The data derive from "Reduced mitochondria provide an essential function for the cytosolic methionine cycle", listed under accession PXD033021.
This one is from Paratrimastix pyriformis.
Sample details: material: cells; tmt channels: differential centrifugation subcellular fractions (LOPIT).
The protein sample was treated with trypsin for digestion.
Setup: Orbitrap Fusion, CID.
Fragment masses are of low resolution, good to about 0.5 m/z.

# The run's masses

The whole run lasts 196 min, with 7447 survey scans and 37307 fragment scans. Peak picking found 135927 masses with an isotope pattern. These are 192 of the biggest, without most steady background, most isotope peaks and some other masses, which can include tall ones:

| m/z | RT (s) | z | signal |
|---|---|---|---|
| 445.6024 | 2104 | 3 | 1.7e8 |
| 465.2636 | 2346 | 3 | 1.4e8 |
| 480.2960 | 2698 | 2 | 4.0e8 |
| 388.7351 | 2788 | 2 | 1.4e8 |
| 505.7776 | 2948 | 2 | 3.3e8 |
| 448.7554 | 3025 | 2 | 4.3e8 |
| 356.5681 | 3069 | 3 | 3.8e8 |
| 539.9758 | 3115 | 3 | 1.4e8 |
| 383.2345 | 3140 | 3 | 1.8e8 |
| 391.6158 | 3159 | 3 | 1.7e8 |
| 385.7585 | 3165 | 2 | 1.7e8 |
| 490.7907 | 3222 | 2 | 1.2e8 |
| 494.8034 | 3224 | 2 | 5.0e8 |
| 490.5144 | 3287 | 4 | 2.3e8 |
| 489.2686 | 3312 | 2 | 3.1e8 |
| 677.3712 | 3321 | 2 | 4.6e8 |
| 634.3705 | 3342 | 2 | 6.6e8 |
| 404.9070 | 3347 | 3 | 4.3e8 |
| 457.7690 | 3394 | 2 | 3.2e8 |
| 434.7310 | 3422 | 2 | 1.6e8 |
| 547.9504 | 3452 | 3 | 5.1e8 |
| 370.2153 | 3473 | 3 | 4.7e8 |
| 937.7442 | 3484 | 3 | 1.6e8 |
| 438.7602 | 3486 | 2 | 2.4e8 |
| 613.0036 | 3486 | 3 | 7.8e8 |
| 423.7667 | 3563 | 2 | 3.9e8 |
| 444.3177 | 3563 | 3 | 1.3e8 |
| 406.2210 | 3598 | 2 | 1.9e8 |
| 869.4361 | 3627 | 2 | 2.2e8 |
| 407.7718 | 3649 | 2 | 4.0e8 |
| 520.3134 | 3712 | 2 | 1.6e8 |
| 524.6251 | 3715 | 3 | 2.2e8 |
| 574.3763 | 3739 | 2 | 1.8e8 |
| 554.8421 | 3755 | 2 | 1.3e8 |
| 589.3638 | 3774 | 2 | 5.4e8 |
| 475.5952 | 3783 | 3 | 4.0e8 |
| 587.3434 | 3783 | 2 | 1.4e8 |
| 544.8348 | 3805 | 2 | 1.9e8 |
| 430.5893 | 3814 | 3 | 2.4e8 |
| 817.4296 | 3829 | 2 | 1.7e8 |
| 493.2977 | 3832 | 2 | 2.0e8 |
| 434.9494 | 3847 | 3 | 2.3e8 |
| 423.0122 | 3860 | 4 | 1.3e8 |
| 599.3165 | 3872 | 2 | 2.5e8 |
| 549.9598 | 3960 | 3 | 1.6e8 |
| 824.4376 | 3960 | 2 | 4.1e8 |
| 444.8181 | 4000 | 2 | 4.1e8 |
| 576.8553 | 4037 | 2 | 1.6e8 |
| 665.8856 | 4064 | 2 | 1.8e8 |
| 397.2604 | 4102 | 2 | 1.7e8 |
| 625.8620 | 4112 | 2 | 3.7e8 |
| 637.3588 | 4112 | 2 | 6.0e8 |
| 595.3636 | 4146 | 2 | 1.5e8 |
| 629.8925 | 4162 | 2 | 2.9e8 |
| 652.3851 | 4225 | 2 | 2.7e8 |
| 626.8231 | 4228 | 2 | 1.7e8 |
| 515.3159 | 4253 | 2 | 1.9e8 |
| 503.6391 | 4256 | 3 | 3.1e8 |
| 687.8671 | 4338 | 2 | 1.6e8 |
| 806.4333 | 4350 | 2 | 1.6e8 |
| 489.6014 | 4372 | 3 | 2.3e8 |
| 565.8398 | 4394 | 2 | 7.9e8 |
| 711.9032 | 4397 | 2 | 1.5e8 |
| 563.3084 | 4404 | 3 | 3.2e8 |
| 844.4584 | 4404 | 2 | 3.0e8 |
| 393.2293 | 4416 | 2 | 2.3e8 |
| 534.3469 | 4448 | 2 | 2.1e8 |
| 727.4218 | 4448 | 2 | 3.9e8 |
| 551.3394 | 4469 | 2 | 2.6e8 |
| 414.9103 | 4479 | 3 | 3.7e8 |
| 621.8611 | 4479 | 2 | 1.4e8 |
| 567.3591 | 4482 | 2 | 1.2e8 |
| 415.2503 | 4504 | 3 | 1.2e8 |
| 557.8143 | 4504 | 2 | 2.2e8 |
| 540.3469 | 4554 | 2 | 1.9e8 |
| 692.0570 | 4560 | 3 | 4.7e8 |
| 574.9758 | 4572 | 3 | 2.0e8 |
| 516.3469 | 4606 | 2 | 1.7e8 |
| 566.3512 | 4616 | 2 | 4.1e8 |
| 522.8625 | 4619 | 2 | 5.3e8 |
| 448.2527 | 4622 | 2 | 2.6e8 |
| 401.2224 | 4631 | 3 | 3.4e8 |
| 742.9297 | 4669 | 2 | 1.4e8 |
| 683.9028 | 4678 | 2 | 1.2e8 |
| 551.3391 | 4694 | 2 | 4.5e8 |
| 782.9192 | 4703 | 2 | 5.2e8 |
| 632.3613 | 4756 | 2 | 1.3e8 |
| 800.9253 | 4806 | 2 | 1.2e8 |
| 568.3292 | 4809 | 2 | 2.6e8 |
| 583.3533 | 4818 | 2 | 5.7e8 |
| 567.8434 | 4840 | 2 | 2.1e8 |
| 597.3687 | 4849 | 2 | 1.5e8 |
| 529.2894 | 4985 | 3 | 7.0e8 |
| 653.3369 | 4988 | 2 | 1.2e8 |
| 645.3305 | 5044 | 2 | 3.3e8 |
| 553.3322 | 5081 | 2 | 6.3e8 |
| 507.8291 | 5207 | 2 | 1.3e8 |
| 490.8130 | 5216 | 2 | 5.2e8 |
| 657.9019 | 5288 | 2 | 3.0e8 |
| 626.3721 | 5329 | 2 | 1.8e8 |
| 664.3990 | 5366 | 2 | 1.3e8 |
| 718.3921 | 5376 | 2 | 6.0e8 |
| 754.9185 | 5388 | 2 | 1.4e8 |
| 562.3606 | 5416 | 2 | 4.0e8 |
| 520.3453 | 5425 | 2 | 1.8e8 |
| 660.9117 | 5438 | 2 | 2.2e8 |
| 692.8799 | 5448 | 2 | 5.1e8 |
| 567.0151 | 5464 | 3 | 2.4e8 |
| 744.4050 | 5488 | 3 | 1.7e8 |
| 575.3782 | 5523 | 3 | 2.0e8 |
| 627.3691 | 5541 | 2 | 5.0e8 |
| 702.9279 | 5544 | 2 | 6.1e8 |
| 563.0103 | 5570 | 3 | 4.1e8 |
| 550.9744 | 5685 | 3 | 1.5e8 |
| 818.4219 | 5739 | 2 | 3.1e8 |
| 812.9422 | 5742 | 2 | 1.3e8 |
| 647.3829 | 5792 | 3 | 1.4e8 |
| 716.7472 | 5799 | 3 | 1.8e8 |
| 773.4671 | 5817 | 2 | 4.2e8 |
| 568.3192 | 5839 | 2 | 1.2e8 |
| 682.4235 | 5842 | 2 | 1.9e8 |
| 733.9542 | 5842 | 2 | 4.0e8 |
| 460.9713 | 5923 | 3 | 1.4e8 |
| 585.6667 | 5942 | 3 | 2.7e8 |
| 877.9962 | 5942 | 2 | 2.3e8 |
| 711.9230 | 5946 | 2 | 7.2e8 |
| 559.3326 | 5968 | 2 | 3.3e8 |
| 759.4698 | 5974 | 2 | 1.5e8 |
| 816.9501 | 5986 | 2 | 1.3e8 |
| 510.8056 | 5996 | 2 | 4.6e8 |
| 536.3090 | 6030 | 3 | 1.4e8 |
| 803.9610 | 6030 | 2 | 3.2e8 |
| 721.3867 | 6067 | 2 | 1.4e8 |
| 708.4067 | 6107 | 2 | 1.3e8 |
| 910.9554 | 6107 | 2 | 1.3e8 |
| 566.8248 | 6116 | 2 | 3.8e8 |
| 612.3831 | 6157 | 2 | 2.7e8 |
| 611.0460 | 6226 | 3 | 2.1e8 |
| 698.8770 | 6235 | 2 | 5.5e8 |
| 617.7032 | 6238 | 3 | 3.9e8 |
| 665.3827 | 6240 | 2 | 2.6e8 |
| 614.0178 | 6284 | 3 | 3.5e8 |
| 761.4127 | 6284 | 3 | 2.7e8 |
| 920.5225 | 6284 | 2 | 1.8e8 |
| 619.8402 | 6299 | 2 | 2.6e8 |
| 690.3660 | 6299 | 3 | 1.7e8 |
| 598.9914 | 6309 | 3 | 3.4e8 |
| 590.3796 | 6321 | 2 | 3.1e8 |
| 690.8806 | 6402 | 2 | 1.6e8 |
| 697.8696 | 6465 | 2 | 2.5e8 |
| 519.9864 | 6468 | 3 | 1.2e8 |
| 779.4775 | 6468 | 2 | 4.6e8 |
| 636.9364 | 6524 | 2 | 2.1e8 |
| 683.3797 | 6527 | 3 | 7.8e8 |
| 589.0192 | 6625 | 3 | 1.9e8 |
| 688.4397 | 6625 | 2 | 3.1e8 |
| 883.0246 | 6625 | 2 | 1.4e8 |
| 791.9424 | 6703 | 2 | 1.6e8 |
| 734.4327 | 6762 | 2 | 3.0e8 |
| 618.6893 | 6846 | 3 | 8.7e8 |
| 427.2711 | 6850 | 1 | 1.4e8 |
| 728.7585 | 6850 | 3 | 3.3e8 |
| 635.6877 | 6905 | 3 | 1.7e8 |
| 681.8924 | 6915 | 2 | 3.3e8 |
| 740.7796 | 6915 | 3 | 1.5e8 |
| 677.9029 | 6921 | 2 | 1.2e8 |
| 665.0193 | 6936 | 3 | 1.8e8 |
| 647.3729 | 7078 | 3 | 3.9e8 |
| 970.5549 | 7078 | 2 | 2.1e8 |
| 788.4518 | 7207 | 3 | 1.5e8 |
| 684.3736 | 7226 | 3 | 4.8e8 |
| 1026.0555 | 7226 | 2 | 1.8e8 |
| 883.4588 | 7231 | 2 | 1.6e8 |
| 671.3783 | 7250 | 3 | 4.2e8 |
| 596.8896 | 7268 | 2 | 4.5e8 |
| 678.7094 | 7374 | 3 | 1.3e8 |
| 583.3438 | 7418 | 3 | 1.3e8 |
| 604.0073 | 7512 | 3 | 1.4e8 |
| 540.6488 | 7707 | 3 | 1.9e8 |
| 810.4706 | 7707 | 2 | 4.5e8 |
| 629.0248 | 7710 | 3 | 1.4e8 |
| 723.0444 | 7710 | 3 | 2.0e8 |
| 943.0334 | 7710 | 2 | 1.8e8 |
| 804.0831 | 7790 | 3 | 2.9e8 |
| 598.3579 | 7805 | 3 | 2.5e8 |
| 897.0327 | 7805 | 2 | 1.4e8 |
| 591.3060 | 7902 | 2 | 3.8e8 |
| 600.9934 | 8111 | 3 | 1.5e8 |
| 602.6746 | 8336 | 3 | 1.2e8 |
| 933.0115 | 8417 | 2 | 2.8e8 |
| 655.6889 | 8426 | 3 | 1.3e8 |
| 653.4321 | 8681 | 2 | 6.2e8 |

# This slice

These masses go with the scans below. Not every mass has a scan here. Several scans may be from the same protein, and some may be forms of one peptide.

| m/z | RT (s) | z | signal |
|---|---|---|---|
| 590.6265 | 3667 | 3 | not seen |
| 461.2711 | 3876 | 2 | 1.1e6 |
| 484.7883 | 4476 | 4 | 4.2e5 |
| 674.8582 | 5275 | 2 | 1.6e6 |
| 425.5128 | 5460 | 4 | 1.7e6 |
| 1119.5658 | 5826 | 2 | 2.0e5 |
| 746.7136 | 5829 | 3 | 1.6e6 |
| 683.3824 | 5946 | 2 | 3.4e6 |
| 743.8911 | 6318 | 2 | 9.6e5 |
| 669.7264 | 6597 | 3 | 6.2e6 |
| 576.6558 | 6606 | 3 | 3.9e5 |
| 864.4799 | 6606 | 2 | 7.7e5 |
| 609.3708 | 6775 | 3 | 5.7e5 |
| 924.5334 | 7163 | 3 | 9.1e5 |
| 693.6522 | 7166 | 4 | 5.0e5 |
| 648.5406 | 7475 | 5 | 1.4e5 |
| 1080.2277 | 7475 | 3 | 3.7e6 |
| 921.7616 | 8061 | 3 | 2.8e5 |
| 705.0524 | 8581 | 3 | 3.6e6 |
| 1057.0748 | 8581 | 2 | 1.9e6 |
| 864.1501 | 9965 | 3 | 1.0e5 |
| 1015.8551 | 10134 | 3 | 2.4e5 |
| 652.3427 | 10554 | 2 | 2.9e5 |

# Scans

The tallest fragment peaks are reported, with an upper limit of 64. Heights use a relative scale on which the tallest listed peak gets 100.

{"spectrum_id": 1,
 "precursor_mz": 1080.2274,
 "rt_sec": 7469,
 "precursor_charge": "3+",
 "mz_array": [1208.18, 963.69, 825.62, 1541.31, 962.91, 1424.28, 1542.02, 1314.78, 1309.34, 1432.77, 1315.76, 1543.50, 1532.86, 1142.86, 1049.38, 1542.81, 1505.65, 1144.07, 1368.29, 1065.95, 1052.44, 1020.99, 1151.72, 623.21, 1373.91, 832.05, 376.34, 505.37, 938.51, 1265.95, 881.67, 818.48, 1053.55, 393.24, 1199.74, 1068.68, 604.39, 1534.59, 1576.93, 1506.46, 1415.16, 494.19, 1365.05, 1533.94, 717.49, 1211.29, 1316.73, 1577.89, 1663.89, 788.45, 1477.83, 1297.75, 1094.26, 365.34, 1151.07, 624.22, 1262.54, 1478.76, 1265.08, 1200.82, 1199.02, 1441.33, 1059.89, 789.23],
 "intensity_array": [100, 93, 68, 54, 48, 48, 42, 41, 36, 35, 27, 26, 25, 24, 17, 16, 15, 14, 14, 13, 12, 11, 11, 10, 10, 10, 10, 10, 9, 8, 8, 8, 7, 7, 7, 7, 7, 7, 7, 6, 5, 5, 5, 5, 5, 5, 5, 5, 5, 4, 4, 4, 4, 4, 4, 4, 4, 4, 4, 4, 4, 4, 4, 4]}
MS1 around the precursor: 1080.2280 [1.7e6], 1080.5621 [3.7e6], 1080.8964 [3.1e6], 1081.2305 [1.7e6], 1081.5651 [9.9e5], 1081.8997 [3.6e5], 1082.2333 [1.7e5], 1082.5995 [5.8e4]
Best hit: [+229.1629]-YTESDLNFDYVSGGYRPQVTLVEK[+229.1629] 99%
Protein: Band 7/Mec-2 family protein (PAPYR_6791, A0ABQ8UGX3)
Interpreted peaks: a1 (365.34), y1 (376.34), b1 (393.24), y2 (505.37), y3 (604.39), b3 (623.21), b3 isotope (624.22), y4 (717.49), y12^2+ (788.45), y5 (818.48), b5 (825.62), y13^2+ (832.05), y14^2+ (881.67), b6 (938.51), y15^2+ (962.91), y16^2+ (1020.99), b16^2+ (1049.38), b7 (1052.44), b7 isotope (1053.55), y17^2+ (1094.26), y8 (1142.86), b8 (1199.74), b8 isotope (1200.82), b19^2+ (1211.29), b9-NH3 (1297.75), b9 (1314.78), b9 isotope (1315.76), b10 (1477.83), b10 isotope (1478.76), b11 (1576.93), b11 isotope (1577.89), b12 (1663.89)

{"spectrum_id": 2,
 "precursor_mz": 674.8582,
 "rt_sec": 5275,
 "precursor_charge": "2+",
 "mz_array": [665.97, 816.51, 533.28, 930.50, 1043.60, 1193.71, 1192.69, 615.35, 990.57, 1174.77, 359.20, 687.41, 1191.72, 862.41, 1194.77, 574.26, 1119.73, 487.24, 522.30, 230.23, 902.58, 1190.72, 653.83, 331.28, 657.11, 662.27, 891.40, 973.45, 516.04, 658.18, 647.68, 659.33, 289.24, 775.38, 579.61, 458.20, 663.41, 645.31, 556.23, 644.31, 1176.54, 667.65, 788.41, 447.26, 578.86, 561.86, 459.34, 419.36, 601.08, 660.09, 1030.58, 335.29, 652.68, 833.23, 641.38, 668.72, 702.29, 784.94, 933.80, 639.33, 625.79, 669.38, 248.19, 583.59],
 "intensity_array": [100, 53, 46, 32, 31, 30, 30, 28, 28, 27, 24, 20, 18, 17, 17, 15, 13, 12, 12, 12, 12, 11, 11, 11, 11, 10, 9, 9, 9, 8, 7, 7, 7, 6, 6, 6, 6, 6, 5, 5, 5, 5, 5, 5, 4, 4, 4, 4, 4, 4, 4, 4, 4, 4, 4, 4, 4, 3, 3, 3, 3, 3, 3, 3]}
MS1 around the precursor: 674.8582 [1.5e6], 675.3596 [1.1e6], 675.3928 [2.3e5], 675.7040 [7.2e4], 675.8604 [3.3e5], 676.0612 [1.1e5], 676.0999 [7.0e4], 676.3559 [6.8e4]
Best hit: [+229.1629]-EQSIENLMR 99%
Protein: diphthine methyl ester synthase (PAPYR_3446, A0ABQ8UQ52)
Interpreted peaks: y2-NH3 (289.24), a1 (331.28), b1 (359.20), y3 (419.36), b2 (487.24), y4 (533.28), b3-H2O (556.23), b3 (574.26), y5-H2O (644.31), y5-NH3 (645.31), y5 (662.27), precursor-H2O^2+ (665.97), b4-H2O (669.38), b4 (687.41), y6 (775.38), a5 (788.41), b5 (816.51), y7 (862.41), b6 (930.50), y8-NH3 (973.45), y8 (990.57), b7 (1043.60), b8 (1174.77)

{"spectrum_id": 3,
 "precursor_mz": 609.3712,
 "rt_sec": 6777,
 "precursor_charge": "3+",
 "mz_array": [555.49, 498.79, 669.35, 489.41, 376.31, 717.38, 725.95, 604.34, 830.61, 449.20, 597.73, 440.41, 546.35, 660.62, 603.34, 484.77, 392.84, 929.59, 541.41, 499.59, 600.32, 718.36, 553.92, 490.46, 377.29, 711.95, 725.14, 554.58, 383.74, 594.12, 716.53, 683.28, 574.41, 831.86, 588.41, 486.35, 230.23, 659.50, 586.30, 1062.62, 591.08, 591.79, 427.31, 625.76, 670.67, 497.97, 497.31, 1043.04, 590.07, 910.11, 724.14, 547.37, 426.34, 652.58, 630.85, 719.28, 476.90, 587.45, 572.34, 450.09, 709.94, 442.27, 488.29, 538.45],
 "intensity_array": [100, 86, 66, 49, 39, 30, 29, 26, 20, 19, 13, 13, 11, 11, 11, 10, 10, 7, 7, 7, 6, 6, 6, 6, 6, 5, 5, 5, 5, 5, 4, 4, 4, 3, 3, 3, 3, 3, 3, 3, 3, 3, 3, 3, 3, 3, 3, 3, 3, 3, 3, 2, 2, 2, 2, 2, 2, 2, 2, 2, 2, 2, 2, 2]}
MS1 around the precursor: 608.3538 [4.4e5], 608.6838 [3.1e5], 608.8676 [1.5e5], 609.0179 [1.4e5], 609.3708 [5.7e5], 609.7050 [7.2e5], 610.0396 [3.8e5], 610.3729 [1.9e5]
Best hit: [+229.1629]-ANMHTLVLLDIK[+229.1629] 99%
Protein: diphthine methyl ester synthase (PAPYR_3446, A0ABQ8UQ52)
Interpreted peaks: y1 (376.31), y1 isotope (377.29), b5^2+ (392.84), b6-H2O^2+ (440.41), b6^2+ (449.20), y2 (489.41), y2 isotope (490.46), b7^2+ (498.79), b3 (546.35), b3 isotope (547.37), b8^2+ (555.49), y3 (604.34), b10-H2O^2+ (660.62), b10^2+ (669.35), b4 (683.28), y4 (717.38), y4 isotope (718.36), b11^2+ (725.95), y5 (830.61), y6 (929.59)

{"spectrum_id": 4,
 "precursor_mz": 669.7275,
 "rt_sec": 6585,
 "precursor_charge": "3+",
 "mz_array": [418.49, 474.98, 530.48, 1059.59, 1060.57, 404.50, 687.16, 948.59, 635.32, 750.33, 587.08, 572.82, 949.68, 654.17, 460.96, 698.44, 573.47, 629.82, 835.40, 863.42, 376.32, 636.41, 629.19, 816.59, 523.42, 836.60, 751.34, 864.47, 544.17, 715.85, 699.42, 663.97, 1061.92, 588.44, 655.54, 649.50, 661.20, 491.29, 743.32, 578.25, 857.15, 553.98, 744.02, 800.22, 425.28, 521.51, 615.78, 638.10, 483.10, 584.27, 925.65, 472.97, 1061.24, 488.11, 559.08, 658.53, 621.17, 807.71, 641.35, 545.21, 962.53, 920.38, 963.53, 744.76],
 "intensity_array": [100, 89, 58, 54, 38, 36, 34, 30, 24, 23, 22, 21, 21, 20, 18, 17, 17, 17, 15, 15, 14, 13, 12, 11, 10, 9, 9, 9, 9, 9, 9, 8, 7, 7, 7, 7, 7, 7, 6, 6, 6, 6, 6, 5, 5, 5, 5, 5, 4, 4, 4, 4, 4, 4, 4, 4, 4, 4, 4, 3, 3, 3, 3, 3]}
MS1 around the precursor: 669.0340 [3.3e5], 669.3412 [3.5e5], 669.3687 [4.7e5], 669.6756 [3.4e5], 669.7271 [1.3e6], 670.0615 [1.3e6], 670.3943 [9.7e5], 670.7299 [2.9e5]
Best hit: [+229.1629]-GLAIGGHLPVLDGSDK[+229.1629] 99%
Protein: protein-tyrosine-phosphatase (PAPYR_3754, A0ABQ8URQ5)
Interpreted peaks: y1 (376.32), b7^2+ (418.49), b8^2+ (474.98), y2 (491.29), b9^2+ (523.42), y8^2+ (530.48), b10^2+ (572.82), y9^2+ (587.08), b11^2+ (629.82), y4 (635.32), y4 isotope (636.41), b5 (641.35), y10^2+ (655.54), precursor-H2O^3+ (663.97), b12^2+ (687.16), b6 (698.44), b6 isotope (699.42), b13^2+ (715.85), y5 (750.33), y5 isotope (751.34), b15^2+ (816.59), b7 (835.40), y6 (863.42), y6 isotope (864.47), b8 (948.59), b8 isotope (949.68), y7 (962.53), y8 (1059.59), y8 isotope (1060.57)

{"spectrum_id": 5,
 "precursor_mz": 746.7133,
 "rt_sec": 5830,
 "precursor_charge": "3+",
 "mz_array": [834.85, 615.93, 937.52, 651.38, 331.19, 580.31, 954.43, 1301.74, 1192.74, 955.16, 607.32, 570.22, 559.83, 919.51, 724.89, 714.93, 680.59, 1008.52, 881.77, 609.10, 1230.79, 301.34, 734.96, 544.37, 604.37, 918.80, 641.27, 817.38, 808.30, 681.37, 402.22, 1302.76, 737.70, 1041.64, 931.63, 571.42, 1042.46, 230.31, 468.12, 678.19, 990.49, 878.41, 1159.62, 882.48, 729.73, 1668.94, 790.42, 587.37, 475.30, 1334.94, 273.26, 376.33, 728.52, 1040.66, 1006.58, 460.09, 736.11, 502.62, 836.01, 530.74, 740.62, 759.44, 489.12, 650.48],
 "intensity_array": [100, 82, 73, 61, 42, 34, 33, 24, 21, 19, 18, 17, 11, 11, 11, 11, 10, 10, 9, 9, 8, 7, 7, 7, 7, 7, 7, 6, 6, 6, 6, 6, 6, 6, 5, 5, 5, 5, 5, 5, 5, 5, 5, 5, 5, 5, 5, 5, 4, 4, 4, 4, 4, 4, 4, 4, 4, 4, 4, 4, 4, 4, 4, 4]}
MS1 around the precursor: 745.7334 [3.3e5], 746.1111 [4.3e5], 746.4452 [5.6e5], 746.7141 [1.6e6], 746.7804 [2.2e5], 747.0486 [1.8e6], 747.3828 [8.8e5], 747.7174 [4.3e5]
Best hit: [+229.1629]-SYEPQPEVAAPAQAPAAPSQ 99%
Protein: diphthine methyl ester synthase (PAPYR_3446, A0ABQ8UQ52)
Interpreted peaks: y3 (331.19), y4 (402.22), y6 (570.22), y6 isotope (571.42), b8^2+ (580.31), b3 (609.10), b9^2+ (615.93), y7 (641.27), b10^2+ (651.38), b13-H2O^2+ (790.42), b5-NH3 (817.38), b14^2+ (834.85), b6 (931.63), y10 (937.52), b17^2+ (954.43), y11-H2O (990.49), y11 (1008.52), b8 (1159.62), b9 (1230.79), b10 (1301.74), b10 isotope (1302.76), b14 (1668.94)

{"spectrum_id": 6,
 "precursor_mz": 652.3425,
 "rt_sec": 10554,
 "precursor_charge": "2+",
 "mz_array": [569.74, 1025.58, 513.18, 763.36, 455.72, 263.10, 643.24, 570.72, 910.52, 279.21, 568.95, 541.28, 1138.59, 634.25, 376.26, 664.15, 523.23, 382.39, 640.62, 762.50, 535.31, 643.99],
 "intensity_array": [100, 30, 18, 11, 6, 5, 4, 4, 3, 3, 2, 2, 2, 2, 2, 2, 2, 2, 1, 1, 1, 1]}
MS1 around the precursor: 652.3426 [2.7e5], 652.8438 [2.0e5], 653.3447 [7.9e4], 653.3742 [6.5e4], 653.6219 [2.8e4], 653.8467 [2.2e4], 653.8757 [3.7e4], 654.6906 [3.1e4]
Best hit: [+229.1629]-AAYEVFDLF 99%
Protein: Band 7/Mec-2 family protein (PAPYR_6791, A0ABQ8UGX3)
Interpreted peaks: y2 (279.21), y3-H2O (376.26), y4-H2O (523.23), b3 (535.31), y4 (541.28), precursor-H2O^2+ (643.24), b5 (763.36), b6 (910.52), b7 (1025.58), b8 (1138.59)

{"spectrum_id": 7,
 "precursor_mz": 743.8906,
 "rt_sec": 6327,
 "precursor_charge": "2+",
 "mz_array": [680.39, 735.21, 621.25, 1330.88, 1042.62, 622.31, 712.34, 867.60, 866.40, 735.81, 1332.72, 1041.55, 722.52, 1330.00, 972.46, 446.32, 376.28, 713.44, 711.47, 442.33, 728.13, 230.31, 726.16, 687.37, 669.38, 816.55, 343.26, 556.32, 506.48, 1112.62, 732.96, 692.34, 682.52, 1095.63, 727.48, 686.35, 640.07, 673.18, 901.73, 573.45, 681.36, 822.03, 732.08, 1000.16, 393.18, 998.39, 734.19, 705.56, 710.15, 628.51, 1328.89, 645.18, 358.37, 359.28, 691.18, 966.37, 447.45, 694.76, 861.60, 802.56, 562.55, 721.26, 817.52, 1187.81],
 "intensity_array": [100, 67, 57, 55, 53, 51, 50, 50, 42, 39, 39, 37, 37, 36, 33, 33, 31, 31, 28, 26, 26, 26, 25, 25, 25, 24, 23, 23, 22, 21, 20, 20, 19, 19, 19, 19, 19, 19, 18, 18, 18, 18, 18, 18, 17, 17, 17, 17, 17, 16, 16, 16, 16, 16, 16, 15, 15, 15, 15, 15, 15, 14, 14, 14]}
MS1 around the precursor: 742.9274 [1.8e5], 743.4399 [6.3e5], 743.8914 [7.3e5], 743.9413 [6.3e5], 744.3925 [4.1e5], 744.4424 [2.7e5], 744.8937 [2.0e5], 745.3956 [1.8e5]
Best hit: [+229.1629]-YIDAFSDVATR 90%
Protein: Band 7/Mec-2 family protein (PAPYR_6791, A0ABQ8UGX3)
Interpreted peaks: b1 (393.18), y4 (446.32), b2 (506.48), b3 (621.25), b4 (692.34), precursor-H2O^2+ (735.21), precursor-NH3^2+ (735.81), y8 (866.40), b7 (1041.55)

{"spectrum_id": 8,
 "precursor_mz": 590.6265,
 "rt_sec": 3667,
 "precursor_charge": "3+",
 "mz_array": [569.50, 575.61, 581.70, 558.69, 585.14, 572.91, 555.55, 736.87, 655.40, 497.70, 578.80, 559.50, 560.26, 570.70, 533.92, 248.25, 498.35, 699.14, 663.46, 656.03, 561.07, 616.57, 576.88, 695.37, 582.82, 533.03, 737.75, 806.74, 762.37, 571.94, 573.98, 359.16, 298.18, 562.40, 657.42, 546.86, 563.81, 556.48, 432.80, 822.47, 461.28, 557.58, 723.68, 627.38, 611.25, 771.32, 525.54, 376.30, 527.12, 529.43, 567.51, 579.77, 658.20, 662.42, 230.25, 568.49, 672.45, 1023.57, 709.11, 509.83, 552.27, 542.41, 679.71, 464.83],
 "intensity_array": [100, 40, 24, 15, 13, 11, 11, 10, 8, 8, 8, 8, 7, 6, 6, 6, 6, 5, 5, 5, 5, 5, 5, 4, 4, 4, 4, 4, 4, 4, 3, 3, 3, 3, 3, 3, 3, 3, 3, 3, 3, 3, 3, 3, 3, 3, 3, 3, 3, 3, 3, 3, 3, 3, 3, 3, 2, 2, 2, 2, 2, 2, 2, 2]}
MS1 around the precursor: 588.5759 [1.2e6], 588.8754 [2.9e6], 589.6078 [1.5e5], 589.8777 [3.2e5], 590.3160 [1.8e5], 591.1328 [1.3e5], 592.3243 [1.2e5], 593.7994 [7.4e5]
Best hit: unidentified

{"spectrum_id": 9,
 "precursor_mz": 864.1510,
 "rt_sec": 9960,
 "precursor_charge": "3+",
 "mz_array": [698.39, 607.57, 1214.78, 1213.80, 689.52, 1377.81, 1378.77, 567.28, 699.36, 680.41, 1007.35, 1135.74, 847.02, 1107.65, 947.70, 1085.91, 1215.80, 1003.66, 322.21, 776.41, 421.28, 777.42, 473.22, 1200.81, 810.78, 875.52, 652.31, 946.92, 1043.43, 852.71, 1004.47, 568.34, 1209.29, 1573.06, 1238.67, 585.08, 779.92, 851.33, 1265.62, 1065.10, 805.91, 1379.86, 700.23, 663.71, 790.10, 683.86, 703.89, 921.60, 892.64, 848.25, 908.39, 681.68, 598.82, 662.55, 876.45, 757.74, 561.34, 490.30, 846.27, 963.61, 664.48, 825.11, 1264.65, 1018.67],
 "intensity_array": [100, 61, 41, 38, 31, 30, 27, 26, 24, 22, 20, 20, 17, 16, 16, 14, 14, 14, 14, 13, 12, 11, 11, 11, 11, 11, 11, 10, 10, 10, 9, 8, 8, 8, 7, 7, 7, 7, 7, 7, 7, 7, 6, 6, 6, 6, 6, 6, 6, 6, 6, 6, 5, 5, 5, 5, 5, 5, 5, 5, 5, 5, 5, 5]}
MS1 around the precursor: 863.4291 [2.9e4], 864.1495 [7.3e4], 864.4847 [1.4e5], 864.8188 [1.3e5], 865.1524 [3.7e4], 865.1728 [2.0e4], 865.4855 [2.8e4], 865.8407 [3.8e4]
Best hit: [+229.1629]-NPGSIPPAWDIPIGAVNQIVFR 99%
Protein: Phosphatidylinositol N-acetylglucosaminyltransferase subunit P (PAPYR_393, A0ABQ8UVL8)
Interpreted peaks: y2 (322.21), y3 (421.28), b4-H2O (567.28), y11^2+ (607.57), y5 (662.55), b5-H2O or b11-H2O^2+ (680.41), b11^2+ (689.52), b5 (698.39), b5 isotope (699.36), y6 (776.41), y7 (875.52), y7 isotope (876.45), b7 (892.64), y17^2+ (946.92), b8 (963.61), y9 or y18^2+ (1003.66), b19^2+ (1085.91), y11 (1213.80), b10 (1264.65), b11 (1377.81), b11 isotope (1378.77)

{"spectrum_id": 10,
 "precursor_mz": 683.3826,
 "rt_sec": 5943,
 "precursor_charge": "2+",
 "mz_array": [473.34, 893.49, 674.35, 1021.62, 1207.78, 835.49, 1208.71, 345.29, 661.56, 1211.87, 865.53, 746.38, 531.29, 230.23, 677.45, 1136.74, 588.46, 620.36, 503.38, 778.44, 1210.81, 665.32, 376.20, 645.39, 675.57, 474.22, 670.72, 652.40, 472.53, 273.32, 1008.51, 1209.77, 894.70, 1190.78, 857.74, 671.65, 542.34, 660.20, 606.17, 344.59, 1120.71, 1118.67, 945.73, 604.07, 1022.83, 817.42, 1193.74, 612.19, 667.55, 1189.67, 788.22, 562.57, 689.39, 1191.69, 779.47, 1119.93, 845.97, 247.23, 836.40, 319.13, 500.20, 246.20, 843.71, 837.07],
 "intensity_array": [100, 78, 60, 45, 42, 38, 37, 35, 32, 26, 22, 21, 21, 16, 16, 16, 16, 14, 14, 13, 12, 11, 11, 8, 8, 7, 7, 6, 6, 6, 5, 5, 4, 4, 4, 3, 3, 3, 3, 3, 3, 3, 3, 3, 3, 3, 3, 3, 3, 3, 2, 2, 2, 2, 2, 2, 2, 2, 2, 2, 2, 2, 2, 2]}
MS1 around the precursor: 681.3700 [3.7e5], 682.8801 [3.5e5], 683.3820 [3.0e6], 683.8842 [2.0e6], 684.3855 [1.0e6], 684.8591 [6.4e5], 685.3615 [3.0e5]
Best hit: [+229.1629]-DWGTGFPK[+229.1629] 99%
Protein: protein-tyrosine-phosphatase (PAPYR_3754, A0ABQ8URQ5)
Interpreted peaks: b1 (345.29), y1 (376.20), y2 (473.34), y2 isotope (474.22), a2 (503.38), b2 (531.29), b3 (588.46), y3 (620.36), precursor-H2O^2+ (674.35), y4 (677.45), b4 (689.39), b5 (746.38), y5 (778.44), y5 isotope (779.47), y6-H2O (817.42), y6 (835.49), y6 isotope (836.40), a6 (865.53), b6 (893.49), y7 (1021.62)

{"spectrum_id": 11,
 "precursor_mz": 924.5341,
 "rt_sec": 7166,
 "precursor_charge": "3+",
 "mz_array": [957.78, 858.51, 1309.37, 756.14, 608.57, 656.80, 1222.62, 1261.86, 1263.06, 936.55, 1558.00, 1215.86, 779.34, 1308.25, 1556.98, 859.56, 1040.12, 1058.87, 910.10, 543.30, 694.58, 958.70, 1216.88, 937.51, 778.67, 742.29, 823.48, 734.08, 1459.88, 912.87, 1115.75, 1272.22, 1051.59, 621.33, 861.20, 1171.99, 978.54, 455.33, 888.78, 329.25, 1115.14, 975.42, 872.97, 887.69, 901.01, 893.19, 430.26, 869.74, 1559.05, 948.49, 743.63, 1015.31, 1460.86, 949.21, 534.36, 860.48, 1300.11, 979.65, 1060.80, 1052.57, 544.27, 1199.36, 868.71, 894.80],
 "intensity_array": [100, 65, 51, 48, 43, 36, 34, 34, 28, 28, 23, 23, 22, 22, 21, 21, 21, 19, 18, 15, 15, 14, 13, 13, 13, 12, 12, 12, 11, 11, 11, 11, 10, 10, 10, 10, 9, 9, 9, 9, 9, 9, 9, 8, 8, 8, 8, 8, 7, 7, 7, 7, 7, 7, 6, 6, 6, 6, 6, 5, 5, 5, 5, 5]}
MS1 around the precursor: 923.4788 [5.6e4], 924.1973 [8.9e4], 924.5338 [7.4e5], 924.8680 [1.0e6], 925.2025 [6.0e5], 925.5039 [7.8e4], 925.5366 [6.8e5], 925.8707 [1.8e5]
Best hit: [+229.1629]-VTIISDK[+229.1629]PPTPLDLEC[+57.0215]TGK[+229.1629] 99%
Protein: polynucleotide adenylyltransferase (PAPYR_54, A0ABQ8UXM0)
Interpreted peaks: b1 (329.25), b2 (430.26), y3 (534.36), b3 (543.30), b3 isotope (544.27), b7^2+ (608.57), b4 or b8^2+ (656.80), y4 (694.58), b5 (743.63), b10^2+ (756.14), y12^2+ (779.34), y5 (823.48), b6 (858.51), b6 isotope (859.56), b12^2+ (861.20), y6 (936.55), y6 isotope (937.51), y13^2+ (957.78), b14^2+ (975.42), y14^2+ (1015.31), y7 (1051.59), y7 isotope (1052.57), y15^2+ (1058.87), y16^2+ (1115.14), y17^2+ (1171.99), b7 (1215.86), b7 isotope (1216.88), y18^2+ (1222.62), y9 (1261.86), y9 isotope (1263.06), y11 (1459.88), y11 isotope (1460.86), y12 (1556.98), y12 isotope (1558.00)

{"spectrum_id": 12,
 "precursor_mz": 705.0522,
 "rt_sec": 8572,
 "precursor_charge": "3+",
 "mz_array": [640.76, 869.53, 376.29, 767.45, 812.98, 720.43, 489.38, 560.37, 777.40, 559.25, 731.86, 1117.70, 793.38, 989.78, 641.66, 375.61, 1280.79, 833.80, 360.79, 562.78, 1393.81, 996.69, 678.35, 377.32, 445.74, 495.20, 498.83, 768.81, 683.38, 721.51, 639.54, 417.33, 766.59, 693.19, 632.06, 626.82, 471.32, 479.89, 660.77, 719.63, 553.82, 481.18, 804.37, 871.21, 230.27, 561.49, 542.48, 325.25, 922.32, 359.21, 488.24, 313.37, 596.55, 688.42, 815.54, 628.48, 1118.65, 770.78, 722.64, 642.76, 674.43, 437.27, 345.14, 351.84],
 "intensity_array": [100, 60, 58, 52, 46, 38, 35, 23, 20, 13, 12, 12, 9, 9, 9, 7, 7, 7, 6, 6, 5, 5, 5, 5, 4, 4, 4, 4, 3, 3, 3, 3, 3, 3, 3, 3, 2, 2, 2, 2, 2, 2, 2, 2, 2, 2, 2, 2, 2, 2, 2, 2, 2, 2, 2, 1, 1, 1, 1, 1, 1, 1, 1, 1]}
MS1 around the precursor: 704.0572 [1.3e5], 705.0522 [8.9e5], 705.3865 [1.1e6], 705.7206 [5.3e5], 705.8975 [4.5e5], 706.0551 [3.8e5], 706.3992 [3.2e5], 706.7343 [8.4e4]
Best hit: [+229.1629]-EYGVDPVQYLC[+57.0215]ALK[+229.1629] 99%
Protein: Band 7/Mec-2 family protein (PAPYR_6791, A0ABQ8UGX3)
Interpreted peaks: y4^2+ (360.79), y1 (376.29), y1 isotope (377.32), y5^2+ (417.33), y2-H2O (471.32), y2 (489.38), y6^2+ (498.83), b8^2+ (559.25), y3 (560.37), y3 isotope (561.49), y7^2+ (562.78), b9-H2O^2+ (632.06), b9^2+ (640.76), b4 (678.35), y4 (720.43), y4 isotope (721.51), y11^2+ (767.45), b11^2+ (777.40), b5 (793.38), b12^2+ (812.98), b13^2+ (869.53), b7 (989.78), y6 (996.69), b8 (1117.70), b8 isotope (1118.65), b9 (1280.79), b10 (1393.81)

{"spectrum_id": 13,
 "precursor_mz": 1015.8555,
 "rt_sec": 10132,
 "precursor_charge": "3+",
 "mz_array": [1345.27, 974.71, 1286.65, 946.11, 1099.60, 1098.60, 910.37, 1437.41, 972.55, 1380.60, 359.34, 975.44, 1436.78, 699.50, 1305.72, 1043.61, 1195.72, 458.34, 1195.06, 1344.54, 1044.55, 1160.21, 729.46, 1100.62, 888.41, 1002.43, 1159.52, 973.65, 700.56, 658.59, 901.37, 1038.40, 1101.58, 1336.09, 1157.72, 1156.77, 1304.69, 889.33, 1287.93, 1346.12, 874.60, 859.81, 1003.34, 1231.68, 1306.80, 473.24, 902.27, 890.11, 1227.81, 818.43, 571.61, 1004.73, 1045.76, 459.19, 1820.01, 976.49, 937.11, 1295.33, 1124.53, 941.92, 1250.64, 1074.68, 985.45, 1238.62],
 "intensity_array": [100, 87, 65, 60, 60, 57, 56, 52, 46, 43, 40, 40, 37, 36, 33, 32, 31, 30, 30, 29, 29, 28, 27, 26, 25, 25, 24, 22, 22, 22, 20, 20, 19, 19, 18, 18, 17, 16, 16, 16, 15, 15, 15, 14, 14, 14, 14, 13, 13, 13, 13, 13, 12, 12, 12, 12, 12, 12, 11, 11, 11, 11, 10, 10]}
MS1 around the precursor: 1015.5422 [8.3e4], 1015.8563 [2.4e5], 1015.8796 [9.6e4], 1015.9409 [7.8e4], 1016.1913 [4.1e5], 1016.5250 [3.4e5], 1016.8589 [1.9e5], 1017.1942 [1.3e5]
Best hit: [+229.1629]-AIADQC[+57.0215]PDGFSGADLAALANEASLVALR 99%
Protein: Ribosome biogenesis ATPase RIX7 (PAPYR_3578, A0ABQ8US64)
Interpreted peaks: y3 (359.34), y4 (458.34), y4 isotope (459.19), y6 (658.59), y7 (729.46), b15^2+ (874.60), b6 (888.41), b6 isotope (889.33), b16^2+ (910.37), y9 (972.55), b7 (985.45), b18^2+ (1002.43), y10 (1043.61), y11 (1156.77), b9 (1157.72), y23^2+ or b21^2+ (1159.52), b22^2+ (1195.06), y12 (1227.81), b10-H2O (1286.65), b10 (1304.69), b25^2+ (1344.54)

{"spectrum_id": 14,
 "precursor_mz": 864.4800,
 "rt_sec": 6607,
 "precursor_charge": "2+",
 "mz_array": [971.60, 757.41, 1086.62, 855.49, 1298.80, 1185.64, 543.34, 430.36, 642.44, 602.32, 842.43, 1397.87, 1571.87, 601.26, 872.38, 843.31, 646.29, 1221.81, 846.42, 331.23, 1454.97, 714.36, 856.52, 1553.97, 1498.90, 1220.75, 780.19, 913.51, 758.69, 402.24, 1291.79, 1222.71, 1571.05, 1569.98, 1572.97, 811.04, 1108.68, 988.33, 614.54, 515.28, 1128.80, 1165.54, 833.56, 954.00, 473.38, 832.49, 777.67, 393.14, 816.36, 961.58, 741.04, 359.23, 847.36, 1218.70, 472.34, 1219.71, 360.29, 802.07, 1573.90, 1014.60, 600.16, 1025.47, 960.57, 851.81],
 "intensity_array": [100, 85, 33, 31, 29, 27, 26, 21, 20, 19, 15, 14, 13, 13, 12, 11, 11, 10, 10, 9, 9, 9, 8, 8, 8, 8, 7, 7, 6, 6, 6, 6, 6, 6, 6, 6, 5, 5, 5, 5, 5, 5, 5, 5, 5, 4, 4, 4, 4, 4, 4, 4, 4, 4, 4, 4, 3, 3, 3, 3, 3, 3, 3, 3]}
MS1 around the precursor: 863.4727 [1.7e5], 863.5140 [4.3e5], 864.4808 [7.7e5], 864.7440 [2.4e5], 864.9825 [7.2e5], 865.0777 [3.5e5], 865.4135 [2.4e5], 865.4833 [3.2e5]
Best hit: [+229.1629]-TVLVDVGTNYYVR 99%
Protein: Band 7/Mec-2 family protein (PAPYR_6791, A0ABQ8UGX3)
Interpreted peaks: b1 (331.23), a2 (402.24), b2 (430.36), a3 (515.28), b3 (543.34), a4 (614.54), b4 (642.44), y5 (714.36), b5 (757.41), precursor-H2O^2+ (855.49), y7 (872.38), b7 (913.51), y8 (971.60), b8 (1014.60), y9 (1086.62), b9 (1128.80), y10 (1185.64), b10 (1291.79), y11 (1298.80), y12 (1397.87), b11 (1454.97), b12 (1553.97)

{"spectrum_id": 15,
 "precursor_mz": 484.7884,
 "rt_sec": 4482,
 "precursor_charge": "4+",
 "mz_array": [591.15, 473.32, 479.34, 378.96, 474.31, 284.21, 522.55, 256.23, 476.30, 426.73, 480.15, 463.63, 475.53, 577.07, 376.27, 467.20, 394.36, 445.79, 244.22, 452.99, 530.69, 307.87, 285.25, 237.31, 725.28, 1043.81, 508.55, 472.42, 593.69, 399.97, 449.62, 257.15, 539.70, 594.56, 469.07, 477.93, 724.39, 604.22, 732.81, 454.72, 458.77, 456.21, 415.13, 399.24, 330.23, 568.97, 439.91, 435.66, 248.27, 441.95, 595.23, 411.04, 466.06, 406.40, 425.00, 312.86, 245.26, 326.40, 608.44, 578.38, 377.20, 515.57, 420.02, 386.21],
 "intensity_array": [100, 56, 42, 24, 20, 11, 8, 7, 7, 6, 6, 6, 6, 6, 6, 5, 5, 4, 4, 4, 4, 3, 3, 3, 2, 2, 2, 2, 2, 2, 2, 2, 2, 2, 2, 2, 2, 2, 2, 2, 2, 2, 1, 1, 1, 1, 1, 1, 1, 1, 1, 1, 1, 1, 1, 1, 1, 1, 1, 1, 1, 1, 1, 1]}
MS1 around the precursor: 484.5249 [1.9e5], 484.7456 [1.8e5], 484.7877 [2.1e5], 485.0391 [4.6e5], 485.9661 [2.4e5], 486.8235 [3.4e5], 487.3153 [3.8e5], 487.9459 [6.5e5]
Best hit: [+229.1629]-RPGIQYVHPWPK[+229.1629] 90%
Protein: polynucleotide adenylyltransferase (PAPYR_54, A0ABQ8UXM0)
Interpreted peaks: y2^2+ (237.31), y1 (376.27), y1 isotope (377.20), y4^2+ (378.96), y2 (473.32), y2 isotope (474.31), b8^2+ (591.15), b7 (1043.81)

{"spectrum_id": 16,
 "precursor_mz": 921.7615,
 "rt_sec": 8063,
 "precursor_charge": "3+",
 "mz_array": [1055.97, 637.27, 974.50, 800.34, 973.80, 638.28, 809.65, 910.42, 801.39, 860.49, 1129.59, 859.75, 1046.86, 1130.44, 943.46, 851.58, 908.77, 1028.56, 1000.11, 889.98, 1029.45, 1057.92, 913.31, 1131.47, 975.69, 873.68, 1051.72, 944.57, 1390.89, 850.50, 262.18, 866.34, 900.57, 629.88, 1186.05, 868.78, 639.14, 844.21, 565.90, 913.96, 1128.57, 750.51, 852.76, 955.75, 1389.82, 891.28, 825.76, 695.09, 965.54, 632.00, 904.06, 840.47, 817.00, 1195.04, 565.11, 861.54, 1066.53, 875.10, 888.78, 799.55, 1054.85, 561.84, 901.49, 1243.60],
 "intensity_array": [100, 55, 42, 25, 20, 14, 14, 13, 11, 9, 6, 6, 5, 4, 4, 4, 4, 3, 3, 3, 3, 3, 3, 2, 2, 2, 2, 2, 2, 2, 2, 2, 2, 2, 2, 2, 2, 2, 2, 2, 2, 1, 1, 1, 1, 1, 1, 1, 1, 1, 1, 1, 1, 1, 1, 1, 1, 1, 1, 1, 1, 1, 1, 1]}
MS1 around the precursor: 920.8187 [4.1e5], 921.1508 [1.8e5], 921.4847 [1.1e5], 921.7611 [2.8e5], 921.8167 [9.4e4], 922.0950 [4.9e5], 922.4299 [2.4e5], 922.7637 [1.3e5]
Best hit: not identified

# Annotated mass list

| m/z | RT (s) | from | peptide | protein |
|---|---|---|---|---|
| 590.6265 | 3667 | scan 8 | not assigned | - |
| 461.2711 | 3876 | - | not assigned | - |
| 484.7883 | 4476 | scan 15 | [+229.1629]-RPGIQYVHPWPK[+229.1629] | polynucleotide adenylyltransferase (A0ABQ8UXM0) |
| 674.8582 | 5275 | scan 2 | [+229.1629]-EQSIENLMR | diphthine methyl ester synthase (A0ABQ8UQ52) |
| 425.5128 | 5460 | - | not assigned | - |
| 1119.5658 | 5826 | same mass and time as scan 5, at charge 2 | [+229.1629]-SYEPQPEVAAPAQAPAAPSQ | diphthine methyl ester synthase (A0ABQ8UQ52) |
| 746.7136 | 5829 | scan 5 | [+229.1629]-SYEPQPEVAAPAQAPAAPSQ | diphthine methyl ester synthase (A0ABQ8UQ52) |
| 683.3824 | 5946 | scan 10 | [+229.1629]-DWGTGFPK[+229.1629] | protein-tyrosine-phosphatase (A0ABQ8URQ5) |
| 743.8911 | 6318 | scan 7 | [+229.1629]-YIDAFSDVATR | Band 7/Mec-2 family protein (A0ABQ8UGX3) |
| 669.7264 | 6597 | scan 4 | [+229.1629]-GLAIGGHLPVLDGSDK[+229.1629] | protein-tyrosine-phosphatase (A0ABQ8URQ5) |
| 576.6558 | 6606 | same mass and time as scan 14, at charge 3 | [+229.1629]-TVLVDVGTNYYVR | Band 7/Mec-2 family protein (A0ABQ8UGX3) |
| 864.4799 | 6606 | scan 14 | [+229.1629]-TVLVDVGTNYYVR | Band 7/Mec-2 family protein (A0ABQ8UGX3) |
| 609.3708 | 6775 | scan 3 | [+229.1629]-ANMHTLVLLDIK[+229.1629] | diphthine methyl ester synthase (A0ABQ8UQ52) |
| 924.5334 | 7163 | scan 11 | [+229.1629]-VTIISDK[+229.1629]PPTPLDLEC[+57.0215]TGK[+229.1629] | polynucleotide adenylyltransferase (A0ABQ8UXM0) |
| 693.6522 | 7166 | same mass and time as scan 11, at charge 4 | [+229.1629]-VTIISDK[+229.1629]PPTPLDLEC[+57.0215]TGK[+229.1629] | polynucleotide adenylyltransferase (A0ABQ8UXM0) |
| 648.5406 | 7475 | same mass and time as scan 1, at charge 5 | [+229.1629]-YTESDLNFDYVSGGYRPQVTLVEK[+229.1629] | Band 7/Mec-2 family protein (A0ABQ8UGX3) |
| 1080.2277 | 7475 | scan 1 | [+229.1629]-YTESDLNFDYVSGGYRPQVTLVEK[+229.1629] | Band 7/Mec-2 family protein (A0ABQ8UGX3) |
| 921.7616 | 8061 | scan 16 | not assigned | - |
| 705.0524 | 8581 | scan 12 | [+229.1629]-EYGVDPVQYLC[+57.0215]ALK[+229.1629] | Band 7/Mec-2 family protein (A0ABQ8UGX3) |
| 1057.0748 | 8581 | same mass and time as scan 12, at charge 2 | [+229.1629]-EYGVDPVQYLC[+57.0215]ALK[+229.1629] | Band 7/Mec-2 family protein (A0ABQ8UGX3) |
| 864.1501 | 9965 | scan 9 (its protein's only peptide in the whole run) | [+229.1629]-NPGSIPPAWDIPIGAVNQIVFR | Phosphatidylinositol N-acetylglucosaminyltransferase subunit P (A0ABQ8UVL8) (rests on one peptide) |
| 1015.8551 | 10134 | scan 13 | [+229.1629]-AIADQC[+57.0215]PDGFSGADLAALANEASLVALR | Ribosome biogenesis ATPase RIX7 (A0ABQ8US64) |
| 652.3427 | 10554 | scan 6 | [+229.1629]-AAYEVFDLF | Band 7/Mec-2 family protein (A0ABQ8UGX3) |

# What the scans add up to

- Scans 1, 6, 7, 12 and 14: 5 peptides of Band 7/Mec-2 family protein (PAPYR_6791, A0ABQ8UGX3). These scans cover residues 15-27, 185-208, 251-259 and 373-397 of its 467 residues.
- Scans 2, 3 and 5: 3 peptides of diphthine methyl ester synthase (PAPYR_3446, A0ABQ8UQ52). These scans cover residues 156-167, 170-178 and 271-290 of its 290 residues.
- Scans 4 and 10: 2 peptides of protein-tyrosine-phosphatase (PAPYR_3754, A0ABQ8URQ5). These scans cover residues 228-235 and 492-507 of its 1045 residues.
- Scans 11 and 15: 2 peptides of polynucleotide adenylyltransferase (PAPYR_54, A0ABQ8UXM0). These scans cover residues 5-23 and 386-397 of its 555 residues.